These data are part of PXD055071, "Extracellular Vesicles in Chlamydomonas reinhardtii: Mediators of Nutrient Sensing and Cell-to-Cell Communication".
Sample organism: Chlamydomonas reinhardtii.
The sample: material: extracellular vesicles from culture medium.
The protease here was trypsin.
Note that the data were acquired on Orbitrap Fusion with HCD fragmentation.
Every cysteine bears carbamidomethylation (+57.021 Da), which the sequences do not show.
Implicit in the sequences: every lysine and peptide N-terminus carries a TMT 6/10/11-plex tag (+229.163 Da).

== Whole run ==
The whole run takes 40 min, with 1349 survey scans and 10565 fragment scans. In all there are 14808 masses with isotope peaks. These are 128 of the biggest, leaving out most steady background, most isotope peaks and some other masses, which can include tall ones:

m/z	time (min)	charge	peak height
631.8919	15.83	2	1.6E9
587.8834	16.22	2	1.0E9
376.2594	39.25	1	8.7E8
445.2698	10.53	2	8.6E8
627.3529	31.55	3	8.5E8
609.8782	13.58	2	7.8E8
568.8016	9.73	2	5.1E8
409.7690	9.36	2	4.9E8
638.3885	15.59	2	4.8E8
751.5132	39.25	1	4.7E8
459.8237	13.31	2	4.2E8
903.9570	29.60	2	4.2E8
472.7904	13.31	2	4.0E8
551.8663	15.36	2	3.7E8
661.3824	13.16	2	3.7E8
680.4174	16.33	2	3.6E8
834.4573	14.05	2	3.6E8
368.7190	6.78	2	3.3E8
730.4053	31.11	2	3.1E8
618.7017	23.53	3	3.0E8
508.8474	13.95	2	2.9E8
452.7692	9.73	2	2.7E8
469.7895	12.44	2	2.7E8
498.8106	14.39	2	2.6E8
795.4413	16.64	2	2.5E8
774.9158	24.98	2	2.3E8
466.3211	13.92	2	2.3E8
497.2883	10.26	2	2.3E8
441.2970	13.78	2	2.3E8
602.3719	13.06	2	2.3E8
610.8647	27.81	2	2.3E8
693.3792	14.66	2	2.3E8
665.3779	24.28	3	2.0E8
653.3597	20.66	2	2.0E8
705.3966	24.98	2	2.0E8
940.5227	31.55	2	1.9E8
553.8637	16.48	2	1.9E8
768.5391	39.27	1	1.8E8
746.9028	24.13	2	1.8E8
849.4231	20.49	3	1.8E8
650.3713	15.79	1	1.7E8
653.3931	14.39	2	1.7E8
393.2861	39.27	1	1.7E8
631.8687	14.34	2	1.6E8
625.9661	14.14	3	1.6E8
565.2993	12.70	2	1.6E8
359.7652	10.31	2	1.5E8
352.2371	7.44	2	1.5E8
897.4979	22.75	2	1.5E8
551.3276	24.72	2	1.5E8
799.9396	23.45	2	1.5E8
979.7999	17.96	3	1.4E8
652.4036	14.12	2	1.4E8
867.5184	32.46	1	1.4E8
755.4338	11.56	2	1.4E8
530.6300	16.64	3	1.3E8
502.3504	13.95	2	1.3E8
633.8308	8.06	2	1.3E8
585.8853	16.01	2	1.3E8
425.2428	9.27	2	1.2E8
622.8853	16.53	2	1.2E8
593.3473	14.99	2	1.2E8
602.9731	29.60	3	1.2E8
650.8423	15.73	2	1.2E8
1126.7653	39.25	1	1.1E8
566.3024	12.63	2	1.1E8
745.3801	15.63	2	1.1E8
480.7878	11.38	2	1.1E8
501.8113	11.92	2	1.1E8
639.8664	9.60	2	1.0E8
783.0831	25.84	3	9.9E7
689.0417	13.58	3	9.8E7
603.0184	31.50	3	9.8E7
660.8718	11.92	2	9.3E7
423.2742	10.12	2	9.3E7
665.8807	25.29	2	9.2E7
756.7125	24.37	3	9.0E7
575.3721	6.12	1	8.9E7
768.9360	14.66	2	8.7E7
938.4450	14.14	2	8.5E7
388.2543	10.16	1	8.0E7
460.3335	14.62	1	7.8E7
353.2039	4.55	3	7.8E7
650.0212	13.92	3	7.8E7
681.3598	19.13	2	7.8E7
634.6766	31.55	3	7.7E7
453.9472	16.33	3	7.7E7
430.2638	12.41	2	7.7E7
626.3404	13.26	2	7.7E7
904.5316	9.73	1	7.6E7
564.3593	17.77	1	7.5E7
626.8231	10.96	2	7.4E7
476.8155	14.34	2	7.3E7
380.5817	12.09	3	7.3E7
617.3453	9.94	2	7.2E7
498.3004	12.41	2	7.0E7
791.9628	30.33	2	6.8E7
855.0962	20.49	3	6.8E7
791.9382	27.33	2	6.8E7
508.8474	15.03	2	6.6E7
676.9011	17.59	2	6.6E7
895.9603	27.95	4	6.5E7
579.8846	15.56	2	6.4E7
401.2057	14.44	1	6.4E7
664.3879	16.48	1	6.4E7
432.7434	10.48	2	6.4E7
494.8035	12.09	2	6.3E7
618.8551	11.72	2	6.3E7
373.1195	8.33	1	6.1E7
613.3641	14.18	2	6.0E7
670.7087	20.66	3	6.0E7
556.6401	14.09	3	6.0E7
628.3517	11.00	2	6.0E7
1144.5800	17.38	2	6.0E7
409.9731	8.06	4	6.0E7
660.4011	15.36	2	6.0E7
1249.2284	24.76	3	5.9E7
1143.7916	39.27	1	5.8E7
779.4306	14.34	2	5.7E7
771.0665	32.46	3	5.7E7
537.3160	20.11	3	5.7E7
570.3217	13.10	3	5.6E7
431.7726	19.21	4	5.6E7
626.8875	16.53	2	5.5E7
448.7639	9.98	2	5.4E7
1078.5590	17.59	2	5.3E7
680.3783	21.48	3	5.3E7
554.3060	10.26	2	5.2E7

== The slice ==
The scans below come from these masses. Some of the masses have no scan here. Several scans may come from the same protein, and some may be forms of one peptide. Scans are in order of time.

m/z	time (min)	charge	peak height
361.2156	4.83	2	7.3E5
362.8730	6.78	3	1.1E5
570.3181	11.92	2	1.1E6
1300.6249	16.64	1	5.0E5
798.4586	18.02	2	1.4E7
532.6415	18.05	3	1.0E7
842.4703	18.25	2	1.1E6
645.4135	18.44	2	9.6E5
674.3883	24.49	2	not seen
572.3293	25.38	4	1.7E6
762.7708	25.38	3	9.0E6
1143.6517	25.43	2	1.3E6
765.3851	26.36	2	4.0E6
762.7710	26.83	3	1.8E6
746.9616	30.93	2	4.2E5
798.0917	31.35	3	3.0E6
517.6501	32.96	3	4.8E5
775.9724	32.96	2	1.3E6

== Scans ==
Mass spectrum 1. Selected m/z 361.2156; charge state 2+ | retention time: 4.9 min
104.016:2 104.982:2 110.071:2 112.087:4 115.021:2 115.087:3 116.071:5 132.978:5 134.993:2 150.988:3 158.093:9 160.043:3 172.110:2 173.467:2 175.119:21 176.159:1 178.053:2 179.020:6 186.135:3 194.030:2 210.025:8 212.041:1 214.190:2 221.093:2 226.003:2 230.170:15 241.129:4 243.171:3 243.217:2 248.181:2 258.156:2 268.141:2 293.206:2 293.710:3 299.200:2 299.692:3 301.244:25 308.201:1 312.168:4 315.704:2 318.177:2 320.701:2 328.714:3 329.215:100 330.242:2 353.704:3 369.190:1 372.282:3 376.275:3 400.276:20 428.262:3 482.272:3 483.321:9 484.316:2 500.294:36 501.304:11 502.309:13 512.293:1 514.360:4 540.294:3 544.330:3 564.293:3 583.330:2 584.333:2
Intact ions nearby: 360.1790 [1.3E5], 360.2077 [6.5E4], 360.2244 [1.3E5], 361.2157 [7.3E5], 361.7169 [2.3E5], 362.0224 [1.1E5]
Assignment: no peptide assigned

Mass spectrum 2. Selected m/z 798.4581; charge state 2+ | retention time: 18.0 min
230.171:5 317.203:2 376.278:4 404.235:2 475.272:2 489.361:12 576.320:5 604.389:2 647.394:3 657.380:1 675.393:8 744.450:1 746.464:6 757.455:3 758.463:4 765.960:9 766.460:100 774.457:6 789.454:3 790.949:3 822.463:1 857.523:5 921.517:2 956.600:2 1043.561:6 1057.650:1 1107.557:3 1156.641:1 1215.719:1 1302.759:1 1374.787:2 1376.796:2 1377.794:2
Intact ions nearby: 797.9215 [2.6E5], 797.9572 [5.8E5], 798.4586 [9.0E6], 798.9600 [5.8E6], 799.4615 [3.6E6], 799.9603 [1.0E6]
Assignment: SSATVVM(+15.99)ADIK, probability 0.99
Ion assignments:
y1	376.278
y2	489.361
y3	604.389
y5	822.463
b1	317.203
b2	404.235
b3	475.272
b4	576.320
b5	675.393
b6	774.457
b9	1107.557
y5-CH4SO	758.463
y7-CH4SO	956.600
y8-CH4SO	1057.650
y10-CH4SO	1215.719
b5-H2O	657.380
b9-CH4SO	1043.561
b10-CH4SO	1156.641
a5	647.394
a6	746.464
precursor-CH4SO++	766.460
precursor-H2O++	789.454
tag ion	230.171

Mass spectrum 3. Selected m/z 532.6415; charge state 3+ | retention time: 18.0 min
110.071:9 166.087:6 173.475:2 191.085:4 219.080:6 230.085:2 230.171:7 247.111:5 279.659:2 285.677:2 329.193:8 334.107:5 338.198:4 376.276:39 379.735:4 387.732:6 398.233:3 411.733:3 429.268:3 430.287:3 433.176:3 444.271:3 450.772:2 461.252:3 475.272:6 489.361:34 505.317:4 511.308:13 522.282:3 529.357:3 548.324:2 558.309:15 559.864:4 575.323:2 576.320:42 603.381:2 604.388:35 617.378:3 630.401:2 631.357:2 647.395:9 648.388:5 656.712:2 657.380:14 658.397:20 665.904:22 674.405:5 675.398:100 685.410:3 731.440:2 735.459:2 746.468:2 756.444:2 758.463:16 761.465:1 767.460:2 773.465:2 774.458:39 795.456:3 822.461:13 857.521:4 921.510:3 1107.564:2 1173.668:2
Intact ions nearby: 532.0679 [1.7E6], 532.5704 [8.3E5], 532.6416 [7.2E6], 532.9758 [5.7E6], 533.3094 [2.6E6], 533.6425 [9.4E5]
The same neutral mass as scan 2, in a different charge state and at about the same time. The peaks in common include that scan's b3, b4, b6, b9, y1, y2, y3 and y5.
Assignment: SSATVVM(+15.99)ADIK, probability 0.99
Ion assignments:
y1	376.276
y2	489.361
y3	604.388
y5	822.461
y5++	411.733
y9+++	398.233
b3	475.272
b4	576.320
b6	774.458
b9	1107.564
y4-NH3	658.397
y5-CH4SO	758.463
y5-CH4SO++	379.735
y10-H2O++	631.357
b4-H2O	558.309
b5-H2O	657.380
b6-H2O	756.444
a4	548.324
a6	746.468
precursor-CH4SO+++	511.308
int. M(+15.99)A-CO	191.085
int. M(+15.99)A	219.080
int. VM(+15.99)	247.111
int. M(+15.99)AD	334.107
int. VM(+15.99)AD	433.176
tag ion	230.171

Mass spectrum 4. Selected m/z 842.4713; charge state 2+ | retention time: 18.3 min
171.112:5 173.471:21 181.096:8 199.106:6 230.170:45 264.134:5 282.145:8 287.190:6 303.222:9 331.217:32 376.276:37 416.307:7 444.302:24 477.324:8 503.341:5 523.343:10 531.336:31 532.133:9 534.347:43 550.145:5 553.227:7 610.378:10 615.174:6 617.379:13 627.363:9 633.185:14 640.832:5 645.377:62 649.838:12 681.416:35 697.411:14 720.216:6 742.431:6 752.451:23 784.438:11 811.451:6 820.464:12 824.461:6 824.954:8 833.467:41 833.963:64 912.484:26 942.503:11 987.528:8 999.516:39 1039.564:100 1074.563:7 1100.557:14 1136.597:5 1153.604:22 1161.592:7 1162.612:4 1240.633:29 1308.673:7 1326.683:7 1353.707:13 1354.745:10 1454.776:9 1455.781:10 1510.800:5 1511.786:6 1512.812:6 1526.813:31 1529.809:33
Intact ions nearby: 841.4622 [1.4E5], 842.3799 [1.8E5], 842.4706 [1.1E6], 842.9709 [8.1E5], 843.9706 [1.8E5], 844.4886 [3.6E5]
Assignment: TLSNPTGSSSFK, probability 0.99
Ion assignments:
y1	376.276
y2	523.343
y3	610.378
y4	697.411
y5	784.438
y7	942.503
y8	1039.564
y9	1153.604
y10	1240.633
y11	1353.707
b1	331.217
b2	444.302
b3	531.336
b4	645.377
b5	742.431
b8	987.528
b9	1074.563
b10	1161.592
b11	1308.673
b4-H2O	627.363
a1	303.222
a2	416.307
a3	503.341
a4	617.379
precursor-H2O++	833.467
precursor-NH3++	833.963
int. PT-CO	171.112
int. PT-H2O	181.096
int. PT	199.106
tag ion	230.170

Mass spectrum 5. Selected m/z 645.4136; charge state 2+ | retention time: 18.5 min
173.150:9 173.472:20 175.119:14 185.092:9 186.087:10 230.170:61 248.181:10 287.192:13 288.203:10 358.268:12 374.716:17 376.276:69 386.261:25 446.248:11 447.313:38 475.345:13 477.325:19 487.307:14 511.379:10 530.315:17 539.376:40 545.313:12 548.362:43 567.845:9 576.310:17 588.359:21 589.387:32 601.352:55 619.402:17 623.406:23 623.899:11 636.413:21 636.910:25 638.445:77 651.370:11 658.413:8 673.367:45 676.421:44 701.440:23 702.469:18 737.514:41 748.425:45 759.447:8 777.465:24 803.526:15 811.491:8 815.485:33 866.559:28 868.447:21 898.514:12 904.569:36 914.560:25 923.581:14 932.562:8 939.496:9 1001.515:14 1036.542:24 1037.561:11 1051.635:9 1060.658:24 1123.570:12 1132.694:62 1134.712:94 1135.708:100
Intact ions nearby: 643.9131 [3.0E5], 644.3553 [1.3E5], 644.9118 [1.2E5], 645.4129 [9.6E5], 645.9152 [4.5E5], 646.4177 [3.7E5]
Assignment: GVGTTVAVK, probability 0.35; else anything else, probability 0.65
Ion assignments:
y1	376.276
y2	475.345
y7	904.569
b1	287.192
b2	386.261
b7	815.485
b8	914.560
a2	358.268
precursor-H2O++	636.413
tag ion	230.170
precursor-H2O++ iso1	636.910

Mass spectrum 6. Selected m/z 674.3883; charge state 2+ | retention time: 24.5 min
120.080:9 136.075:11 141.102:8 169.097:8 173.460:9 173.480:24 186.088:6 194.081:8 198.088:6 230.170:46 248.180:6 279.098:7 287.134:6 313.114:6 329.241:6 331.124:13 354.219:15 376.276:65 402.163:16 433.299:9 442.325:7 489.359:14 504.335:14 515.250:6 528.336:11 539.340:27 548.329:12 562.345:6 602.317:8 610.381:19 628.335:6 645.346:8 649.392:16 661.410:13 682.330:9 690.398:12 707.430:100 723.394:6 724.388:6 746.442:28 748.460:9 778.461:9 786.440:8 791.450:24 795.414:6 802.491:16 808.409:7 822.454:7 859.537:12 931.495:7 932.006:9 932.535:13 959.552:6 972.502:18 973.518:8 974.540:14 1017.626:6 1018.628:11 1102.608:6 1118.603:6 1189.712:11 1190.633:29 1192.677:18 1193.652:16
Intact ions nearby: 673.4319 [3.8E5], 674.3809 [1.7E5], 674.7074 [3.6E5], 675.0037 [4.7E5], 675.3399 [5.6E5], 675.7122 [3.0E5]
Assignment: GWEALADK, probability 0.80; else anything else, probability 0.20
Ion assignments:
y1	376.276
y3	562.345
b3	602.317
b5	786.440
b7	972.502
tag ion	230.170

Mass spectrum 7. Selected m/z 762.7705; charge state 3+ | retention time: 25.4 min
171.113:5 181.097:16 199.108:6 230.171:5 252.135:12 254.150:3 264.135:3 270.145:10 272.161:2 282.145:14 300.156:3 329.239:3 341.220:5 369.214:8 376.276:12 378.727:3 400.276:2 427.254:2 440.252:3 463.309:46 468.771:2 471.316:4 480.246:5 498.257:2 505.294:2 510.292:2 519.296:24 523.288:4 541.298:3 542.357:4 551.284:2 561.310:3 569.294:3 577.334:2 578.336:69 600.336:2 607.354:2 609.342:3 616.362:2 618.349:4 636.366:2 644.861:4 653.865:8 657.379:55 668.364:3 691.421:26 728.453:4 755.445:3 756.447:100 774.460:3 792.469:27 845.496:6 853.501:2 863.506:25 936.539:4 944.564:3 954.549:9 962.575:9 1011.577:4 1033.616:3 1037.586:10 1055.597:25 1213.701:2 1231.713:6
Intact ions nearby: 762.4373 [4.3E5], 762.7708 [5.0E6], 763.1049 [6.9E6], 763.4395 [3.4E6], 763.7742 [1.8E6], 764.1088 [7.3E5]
Assignment: VAAADVPTTPTAVATLN(+0.98)SK, probability 0.99
Ion assignments:
y1	376.276
y2	463.309
y3	578.336
y4	691.421
y5	792.469
y6	863.506
y7	962.575
y8	1033.616
y10	1231.713
y10++	616.362
b1	329.239
b2	400.276
b3	471.316
b4	542.357
b5	657.379
b6	756.447
b7	853.501
b8	954.549
b9	1055.597
y3-NH3	561.310
y5-H2O	774.460
y6-H2O	845.496
y7-H2O	944.564
y10-H2O	1213.701
y10-H2O++	607.354
b8-H2O	936.539
b9-H2O	1037.586
a6	728.453
int. AV	171.113
int. PT-H2O	181.097
int. PT	199.108
int. PTA-H2O	252.135
int. TAV-H2O	254.150
int. PTA	270.145
int. TAV	272.161
int. PTT-H2O	282.145
int. PTT	300.156
int. PTAV	369.214
int. PTAVA	440.252
int. PTTPT	498.257
int. PTAVAT	541.298
int. PTTPTA	569.294
tag ion	230.171

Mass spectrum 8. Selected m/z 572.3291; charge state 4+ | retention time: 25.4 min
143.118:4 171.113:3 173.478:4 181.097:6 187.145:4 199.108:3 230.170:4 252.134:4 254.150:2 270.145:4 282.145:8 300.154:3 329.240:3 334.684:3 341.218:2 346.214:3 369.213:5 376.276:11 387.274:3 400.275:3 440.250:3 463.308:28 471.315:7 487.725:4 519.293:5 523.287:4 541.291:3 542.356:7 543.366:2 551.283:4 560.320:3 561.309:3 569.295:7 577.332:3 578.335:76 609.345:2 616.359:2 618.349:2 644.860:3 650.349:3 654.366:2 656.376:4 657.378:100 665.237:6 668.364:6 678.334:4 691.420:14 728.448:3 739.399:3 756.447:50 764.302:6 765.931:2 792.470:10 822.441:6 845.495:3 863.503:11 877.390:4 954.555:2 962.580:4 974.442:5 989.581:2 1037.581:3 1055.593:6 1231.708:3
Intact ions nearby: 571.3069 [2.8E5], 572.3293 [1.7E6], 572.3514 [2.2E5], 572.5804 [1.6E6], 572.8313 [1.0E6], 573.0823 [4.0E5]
The same neutral mass as scan 7, at another charge and at about the same time. The peaks in common include scan 7's y2, y3, y4, y5, y6, y7, y10 and y10++.
Assignment: VAAADVPTTPTAVATLN(+0.98)SK, probability 0.99
Ion assignments:
y1	376.276
y2	463.308
y3	578.335
y4	691.420
y4++	346.214
y5	792.470
y6	863.503
y7	962.580
y10	1231.708
y10++	616.359
y13++	765.931
b1	329.240
b2	400.275
b3	471.315
b4	542.356
b5	657.378
b6	756.447
b8	954.555
b9	1055.593
y3-H2O	560.320
y3-NH3	561.309
y6-H2O	845.495
b9-H2O	1037.581
a6	728.448
int. AV-CO	143.118
int. AV	171.113
int. PT-H2O	181.097
int. PT	199.108
int. PTA-H2O	252.134
int. PTA	270.145
int. PTT-H2O	282.145
int. PTT	300.154
int. PTAV	369.213
int. PTAVA	440.250
int. PTTPTA	569.295
tag ion	230.170

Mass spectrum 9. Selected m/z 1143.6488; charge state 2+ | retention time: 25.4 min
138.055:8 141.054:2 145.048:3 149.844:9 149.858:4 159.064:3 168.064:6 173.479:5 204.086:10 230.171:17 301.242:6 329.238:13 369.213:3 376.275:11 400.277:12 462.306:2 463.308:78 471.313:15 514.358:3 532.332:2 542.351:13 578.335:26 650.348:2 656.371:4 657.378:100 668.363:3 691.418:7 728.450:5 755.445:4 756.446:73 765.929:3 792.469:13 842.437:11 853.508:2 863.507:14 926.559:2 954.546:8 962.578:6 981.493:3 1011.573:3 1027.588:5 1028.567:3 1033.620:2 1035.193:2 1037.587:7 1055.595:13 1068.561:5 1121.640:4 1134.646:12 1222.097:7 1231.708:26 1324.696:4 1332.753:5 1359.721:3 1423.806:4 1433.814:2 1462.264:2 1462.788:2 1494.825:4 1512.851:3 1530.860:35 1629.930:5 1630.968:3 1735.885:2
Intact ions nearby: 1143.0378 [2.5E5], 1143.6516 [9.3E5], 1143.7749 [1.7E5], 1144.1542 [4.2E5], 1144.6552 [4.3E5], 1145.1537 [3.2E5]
The same neutral mass as scan 8, at another charge and at about the same time. Shared peaks include that scan's y2, y3, y4, y5, y6, y7, y10 and y13++.
Assignment: VAAADVPTTPTAVATLN(+0.98)SK, probability 0.99
Ion assignments:
y1	376.275
y2	463.308
y3	578.335
y4	691.418
y5	792.469
y6	863.507
y7	962.578
y8	1033.620
y9	1134.646
y10	1231.708
y11	1332.753
y12	1433.814
y13	1530.860
y13++	765.929
y14	1629.930
b1	329.238
b2	400.277
b3	471.313
b4	542.351
b5	657.378
b6	756.446
b7	853.508
b8	954.546
b9	1055.595
b13	1423.806
b14	1494.825
y13-H2O	1512.851
b9-H2O	1037.587
a1	301.242
a4	514.358
a6	728.450
int. PTAV	369.213
tag ion	230.171

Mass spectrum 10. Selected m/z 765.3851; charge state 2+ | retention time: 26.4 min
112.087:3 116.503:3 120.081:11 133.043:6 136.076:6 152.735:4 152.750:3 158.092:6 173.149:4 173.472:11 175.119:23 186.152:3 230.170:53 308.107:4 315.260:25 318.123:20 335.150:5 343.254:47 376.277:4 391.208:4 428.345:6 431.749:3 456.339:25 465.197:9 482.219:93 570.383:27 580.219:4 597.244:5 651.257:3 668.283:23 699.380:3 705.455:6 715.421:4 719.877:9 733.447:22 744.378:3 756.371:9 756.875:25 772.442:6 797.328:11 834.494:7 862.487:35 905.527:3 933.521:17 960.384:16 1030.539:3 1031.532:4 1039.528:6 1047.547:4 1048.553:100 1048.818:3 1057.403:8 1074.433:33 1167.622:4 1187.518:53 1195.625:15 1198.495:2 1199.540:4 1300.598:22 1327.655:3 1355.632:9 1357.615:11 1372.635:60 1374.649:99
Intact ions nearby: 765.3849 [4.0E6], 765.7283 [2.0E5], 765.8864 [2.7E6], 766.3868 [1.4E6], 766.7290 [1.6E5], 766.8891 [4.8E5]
Assignment: LLNYEADFCR, probability 0.99
Ion assignments:
y1	175.119
y2	335.150
y3	482.219
y4	597.244
y5	668.283
y6	797.328
y7	960.384
y8	1074.433
y9	1187.518
b1	343.254
b2	456.339
b3	570.383
b4	733.447
b5	862.487
b6	933.521
b7	1048.553
b8	1195.625
y1-NH3	158.092
y2-NH3	318.123
y3-NH3	465.197
y4-NH3	580.219
y5-NH3	651.257
y8-NH3	1057.403
b7-H2O	1030.539
b7-NH3	1031.532
a1	315.260
a2	428.345
a4	705.455
a5	834.494
a6	905.527
a8	1167.622
precursor-NH3++	756.875
int. FC	308.107
R-NH3 immonium	112.087
F immonium	120.081
C(cam) immonium	133.043
Y immonium	136.076
tag ion	230.170

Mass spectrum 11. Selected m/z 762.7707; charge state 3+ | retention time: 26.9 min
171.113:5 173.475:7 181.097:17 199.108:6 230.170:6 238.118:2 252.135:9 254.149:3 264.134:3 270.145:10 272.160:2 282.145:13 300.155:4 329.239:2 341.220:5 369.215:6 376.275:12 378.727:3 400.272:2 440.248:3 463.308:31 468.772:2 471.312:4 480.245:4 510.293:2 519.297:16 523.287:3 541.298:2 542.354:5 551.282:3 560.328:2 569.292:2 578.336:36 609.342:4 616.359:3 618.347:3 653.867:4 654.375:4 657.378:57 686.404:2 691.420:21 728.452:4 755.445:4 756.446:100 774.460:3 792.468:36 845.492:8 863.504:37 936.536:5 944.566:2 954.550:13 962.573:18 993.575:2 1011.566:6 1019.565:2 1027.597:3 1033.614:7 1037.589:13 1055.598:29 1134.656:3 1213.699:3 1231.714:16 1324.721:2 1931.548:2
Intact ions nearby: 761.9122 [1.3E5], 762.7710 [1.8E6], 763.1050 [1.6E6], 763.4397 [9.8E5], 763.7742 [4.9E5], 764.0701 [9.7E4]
The same precursor as scan 7, but 2 min later. The peaks in common include scan 7's y3, y4, y5, y6, y7, y8, y10 and y10++.
Assignment: VAAADVPTTPTAVATLN(+0.98)SK, probability 0.99
Ion assignments:
y1	376.275
y2	463.308
y3	578.336
y4	691.420
y5	792.468
y6	863.504
y7	962.573
y8	1033.614
y9	1134.656
y10	1231.714
y10++	616.359
b1	329.239
b2	400.272
b3	471.312
b4	542.354
b5	657.378
b6	756.446
b8	954.550
b9	1055.598
b12	1324.721
y3-H2O	560.328
y5-H2O	774.460
y6-H2O	845.492
y7-H2O	944.566
y10-H2O	1213.699
b8-H2O	936.536
b9-H2O	1037.589
a6	728.452
a9	1027.597
int. AV	171.113
int. PT-H2O	181.097
int. PT	199.108
int. PTA-H2O	252.135
int. TAV-H2O	254.149
int. PTA	270.145
int. TAV	272.160
int. PTT-H2O	282.145
int. PTT	300.155
int. PTAV	369.215
int. PTAVA	440.248
int. PTAVAT	541.298
int. PTTPTA	569.292
tag ion	230.170

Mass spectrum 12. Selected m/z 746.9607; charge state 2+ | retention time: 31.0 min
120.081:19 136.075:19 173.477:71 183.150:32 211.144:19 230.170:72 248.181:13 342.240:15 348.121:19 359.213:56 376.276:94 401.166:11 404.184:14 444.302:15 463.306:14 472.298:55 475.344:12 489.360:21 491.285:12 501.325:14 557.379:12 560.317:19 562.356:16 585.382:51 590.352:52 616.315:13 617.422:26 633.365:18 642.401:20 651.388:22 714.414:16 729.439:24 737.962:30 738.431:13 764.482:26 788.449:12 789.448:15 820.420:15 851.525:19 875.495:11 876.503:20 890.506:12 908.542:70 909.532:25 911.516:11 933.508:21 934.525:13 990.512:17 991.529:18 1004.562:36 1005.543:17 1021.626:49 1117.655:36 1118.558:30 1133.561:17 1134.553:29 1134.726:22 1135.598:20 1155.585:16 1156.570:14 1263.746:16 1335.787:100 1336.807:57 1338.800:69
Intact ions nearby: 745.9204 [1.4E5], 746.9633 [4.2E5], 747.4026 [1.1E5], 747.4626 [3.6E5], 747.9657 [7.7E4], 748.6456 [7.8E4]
Assignment: ELLGSFGAIK, probability 0.99
Ion assignments:
y1	376.276
y2	489.360
y4	617.422
y5	764.482
y6	851.525
y7	908.542
y8	1021.626
b1	359.213
b2	472.298
b3	585.382
b4	642.401
b5	729.439
b6	876.503
b8	1004.562
b9	1117.655
a2	444.302
a3	557.379
precursor-H2O++	737.962
F immonium	120.081
tag ion	230.170

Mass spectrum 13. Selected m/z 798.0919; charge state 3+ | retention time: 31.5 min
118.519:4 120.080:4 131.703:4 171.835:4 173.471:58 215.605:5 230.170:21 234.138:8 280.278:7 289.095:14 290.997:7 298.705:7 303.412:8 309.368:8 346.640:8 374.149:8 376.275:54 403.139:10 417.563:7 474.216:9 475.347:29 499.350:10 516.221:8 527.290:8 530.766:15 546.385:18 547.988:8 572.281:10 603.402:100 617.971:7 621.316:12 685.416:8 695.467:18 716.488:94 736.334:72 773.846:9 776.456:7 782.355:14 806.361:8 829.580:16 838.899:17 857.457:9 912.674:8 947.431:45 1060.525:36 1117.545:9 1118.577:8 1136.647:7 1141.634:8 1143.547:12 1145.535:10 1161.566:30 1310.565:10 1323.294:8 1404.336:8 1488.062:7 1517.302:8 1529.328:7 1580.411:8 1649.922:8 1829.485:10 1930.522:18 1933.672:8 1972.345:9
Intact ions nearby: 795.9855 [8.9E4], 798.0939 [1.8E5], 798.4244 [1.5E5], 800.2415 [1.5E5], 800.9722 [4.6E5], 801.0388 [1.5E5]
Assignment: EFDDPNLTCQNILGAVK, probability 0.99
Ion assignments:
y1	376.275
y2	475.347
y3	546.385
y4	603.402
y5	716.488
y6	829.580
b3	621.316
b4	736.334
b6	947.431
b7	1060.525
b8	1161.566
b8-H2O	1143.547
int. CQ	289.095
int. CQN	403.139
F immonium	120.080
tag ion	230.170

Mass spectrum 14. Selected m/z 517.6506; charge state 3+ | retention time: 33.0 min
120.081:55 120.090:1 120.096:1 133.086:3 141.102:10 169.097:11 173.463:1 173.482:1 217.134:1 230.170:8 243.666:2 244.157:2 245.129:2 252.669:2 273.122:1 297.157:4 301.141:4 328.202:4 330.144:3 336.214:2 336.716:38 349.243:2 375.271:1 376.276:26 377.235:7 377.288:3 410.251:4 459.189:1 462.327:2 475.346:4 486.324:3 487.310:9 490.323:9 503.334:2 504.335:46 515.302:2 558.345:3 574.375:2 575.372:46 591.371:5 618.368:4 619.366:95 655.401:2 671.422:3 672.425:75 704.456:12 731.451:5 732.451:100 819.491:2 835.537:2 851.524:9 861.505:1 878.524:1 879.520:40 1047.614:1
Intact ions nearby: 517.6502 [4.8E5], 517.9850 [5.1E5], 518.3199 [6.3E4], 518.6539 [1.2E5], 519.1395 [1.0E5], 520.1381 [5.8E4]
Assignment: FIEIFPAQK, probability 0.99
Ion assignments:
y1	376.276
y2	504.335
y2++	252.669
y3	575.372
y4	672.425
y4++	336.716
y5	819.491
y5++	410.251
b1	377.235
b2	490.323
b3	619.366
b4	732.451
b5	879.520
b7	1047.614
y2-H2O	486.324
y2-NH3	487.310
y2-NH3++	244.157
y3-NH3	558.345
y4-NH3	655.401
y4-NH3++	328.202
b5-H2O	861.505
a1	349.243
a2	462.327
a3	591.371
a4	704.456
a5	851.524
int. PA-CO	141.102
int. PA	169.097
int. FP-CO	217.134
int. FP	245.129
int. PAQ	297.157
F immonium	120.081
tag ion	230.170

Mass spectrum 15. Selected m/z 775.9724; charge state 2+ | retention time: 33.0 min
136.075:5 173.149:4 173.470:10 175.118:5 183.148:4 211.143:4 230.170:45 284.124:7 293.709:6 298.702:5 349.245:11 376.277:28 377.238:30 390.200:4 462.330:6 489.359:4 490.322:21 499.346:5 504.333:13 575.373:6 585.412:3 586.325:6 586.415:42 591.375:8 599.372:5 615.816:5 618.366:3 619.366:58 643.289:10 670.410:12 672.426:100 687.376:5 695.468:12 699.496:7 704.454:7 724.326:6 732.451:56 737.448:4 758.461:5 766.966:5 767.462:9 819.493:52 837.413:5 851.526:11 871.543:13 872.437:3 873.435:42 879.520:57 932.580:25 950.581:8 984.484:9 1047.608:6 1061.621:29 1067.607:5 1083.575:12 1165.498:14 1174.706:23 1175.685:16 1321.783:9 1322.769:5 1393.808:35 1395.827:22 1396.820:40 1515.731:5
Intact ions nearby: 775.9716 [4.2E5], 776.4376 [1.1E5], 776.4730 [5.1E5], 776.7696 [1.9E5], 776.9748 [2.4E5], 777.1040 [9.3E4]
Same neutral mass as scan 14, in a different charge state and at about the same time. Recurring here: scan 14's b4, b5, b7, y1, y2, y3, y4 and y5.
Assignment: FIEIFPAQK, probability 0.99
Ion assignments:
y1	376.277
y2	504.333
y3	575.373
y4	672.426
y5	819.493
y6	932.580
y7	1061.621
y8	1174.706
b1	377.238
b2	490.322
b3	619.366
b4	732.451
b5	879.520
b7	1047.608
a1	349.245
a2	462.330
a3	591.375
a4	704.454
a5	851.526
precursor-H2O++	766.966
precursor-NH3++	767.462
int. EIF	390.200
tag ion	230.170

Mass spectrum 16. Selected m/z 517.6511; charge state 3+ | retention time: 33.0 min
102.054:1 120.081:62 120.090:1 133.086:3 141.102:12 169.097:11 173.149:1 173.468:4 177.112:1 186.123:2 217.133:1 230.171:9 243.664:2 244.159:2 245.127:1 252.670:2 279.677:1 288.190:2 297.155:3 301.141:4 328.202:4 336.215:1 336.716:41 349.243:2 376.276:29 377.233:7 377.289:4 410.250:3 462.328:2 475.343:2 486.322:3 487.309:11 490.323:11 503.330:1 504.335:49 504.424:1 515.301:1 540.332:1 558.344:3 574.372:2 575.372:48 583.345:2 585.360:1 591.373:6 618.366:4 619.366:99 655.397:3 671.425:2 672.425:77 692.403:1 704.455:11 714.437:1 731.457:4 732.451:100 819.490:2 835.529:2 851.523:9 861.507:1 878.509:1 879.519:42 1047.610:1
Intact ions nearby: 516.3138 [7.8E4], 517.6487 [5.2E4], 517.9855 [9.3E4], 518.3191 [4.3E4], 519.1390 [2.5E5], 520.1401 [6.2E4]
Same neutral mass as scan 15, at another charge and at about the same time. Shared peaks include scan 15's b4, b5, b7, y1, y2, y3, y4 and y5.
Assignment: FIEIFPAQK, probability 0.99
Ion assignments:
y1	376.276
y2	504.335
y2++	252.670
y3	575.372
y3++	288.190
y4	672.425
y4++	336.716
y5	819.490
y5++	410.250
b2	490.323
b3	619.366
b4	732.451
b5	879.519
b7	1047.610
y2-H2O	486.322
y2-NH3	487.309
y2-NH3++	244.159
y3-NH3	558.344
y3-NH3++	279.677
y4-NH3	655.397
y4-NH3++	328.202
b4-H2O	714.437
b5-H2O	861.507
a1	349.243
a2	462.328
a3	591.373
a4	704.455
a5	851.523
int. PA-CO	141.102
int. PA	169.097
int. FP-CO	217.133
int. FP	245.127
int. PAQ	297.155
E immonium	102.054
F immonium	120.081
tag ion	230.171

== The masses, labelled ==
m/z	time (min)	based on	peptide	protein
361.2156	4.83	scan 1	no label	-
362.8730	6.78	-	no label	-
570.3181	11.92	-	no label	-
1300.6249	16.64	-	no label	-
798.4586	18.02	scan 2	SSATVVM(+15.99)ADIK	FAS1 domain-containing protein (A8JDR9)
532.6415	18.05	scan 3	SSATVVM(+15.99)ADIK	FAS1 domain-containing protein (A8JDR9)
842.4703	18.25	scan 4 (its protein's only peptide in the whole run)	TLSNPTGSSSFK	Protein kinase domain-containing protein (A0A2K3DRM4) (rests on one peptide)
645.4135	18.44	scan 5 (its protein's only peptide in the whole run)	GVGTTVAVK (only a guess)	Uncharacterized protein (A0A2K3DUP7), if the peptide is right (rests on one peptide)
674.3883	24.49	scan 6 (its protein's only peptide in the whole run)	GWEALADK (uncertain)	Uncharacterized protein (A8HVP7), if the peptide is right (rests on one peptide)
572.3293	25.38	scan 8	VAAADVPTTPTAVATLN(+0.98)SK	FAS1 domain-containing protein (A8JDR9)
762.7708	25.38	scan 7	VAAADVPTTPTAVATLN(+0.98)SK	FAS1 domain-containing protein (A8JDR9)
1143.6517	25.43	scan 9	VAAADVPTTPTAVATLN(+0.98)SK	FAS1 domain-containing protein (A8JDR9)
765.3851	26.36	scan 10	LLNYEADFCR	IFT57
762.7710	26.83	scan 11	VAAADVPTTPTAVATLN(+0.98)SK	FAS1 domain-containing protein (A8JDR9)
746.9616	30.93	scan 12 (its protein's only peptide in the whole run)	ELLGSFGAIK	Splicing factor U2af large subunit (A0A2K3DE86) (rests on one peptide)
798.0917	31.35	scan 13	EFDDPNLTCQNILGAVK	IFT57
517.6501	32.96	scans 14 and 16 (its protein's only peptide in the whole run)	FIEIFPAQK	RRM domain-containing protein (A8JE98) (rests on one peptide)
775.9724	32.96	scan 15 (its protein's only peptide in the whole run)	FIEIFPAQK	RRM domain-containing protein (A8JE98) (rests on one peptide)

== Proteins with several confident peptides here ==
- Scans 2, 3, 7, 8, 9 and 11: 2 peptides of FAS1 domain-containing protein (CHLRE_12g492600v5, A8JDR9). These scans cover residues 245-263 and 438-448 of its 521 residues.
- Scans 10 and 13: 2 peptides of Intraflagellar transport protein 57 (IFT57, Q2XQY7). These scans cover residues 85-94 and 142-158 of its 469 residues.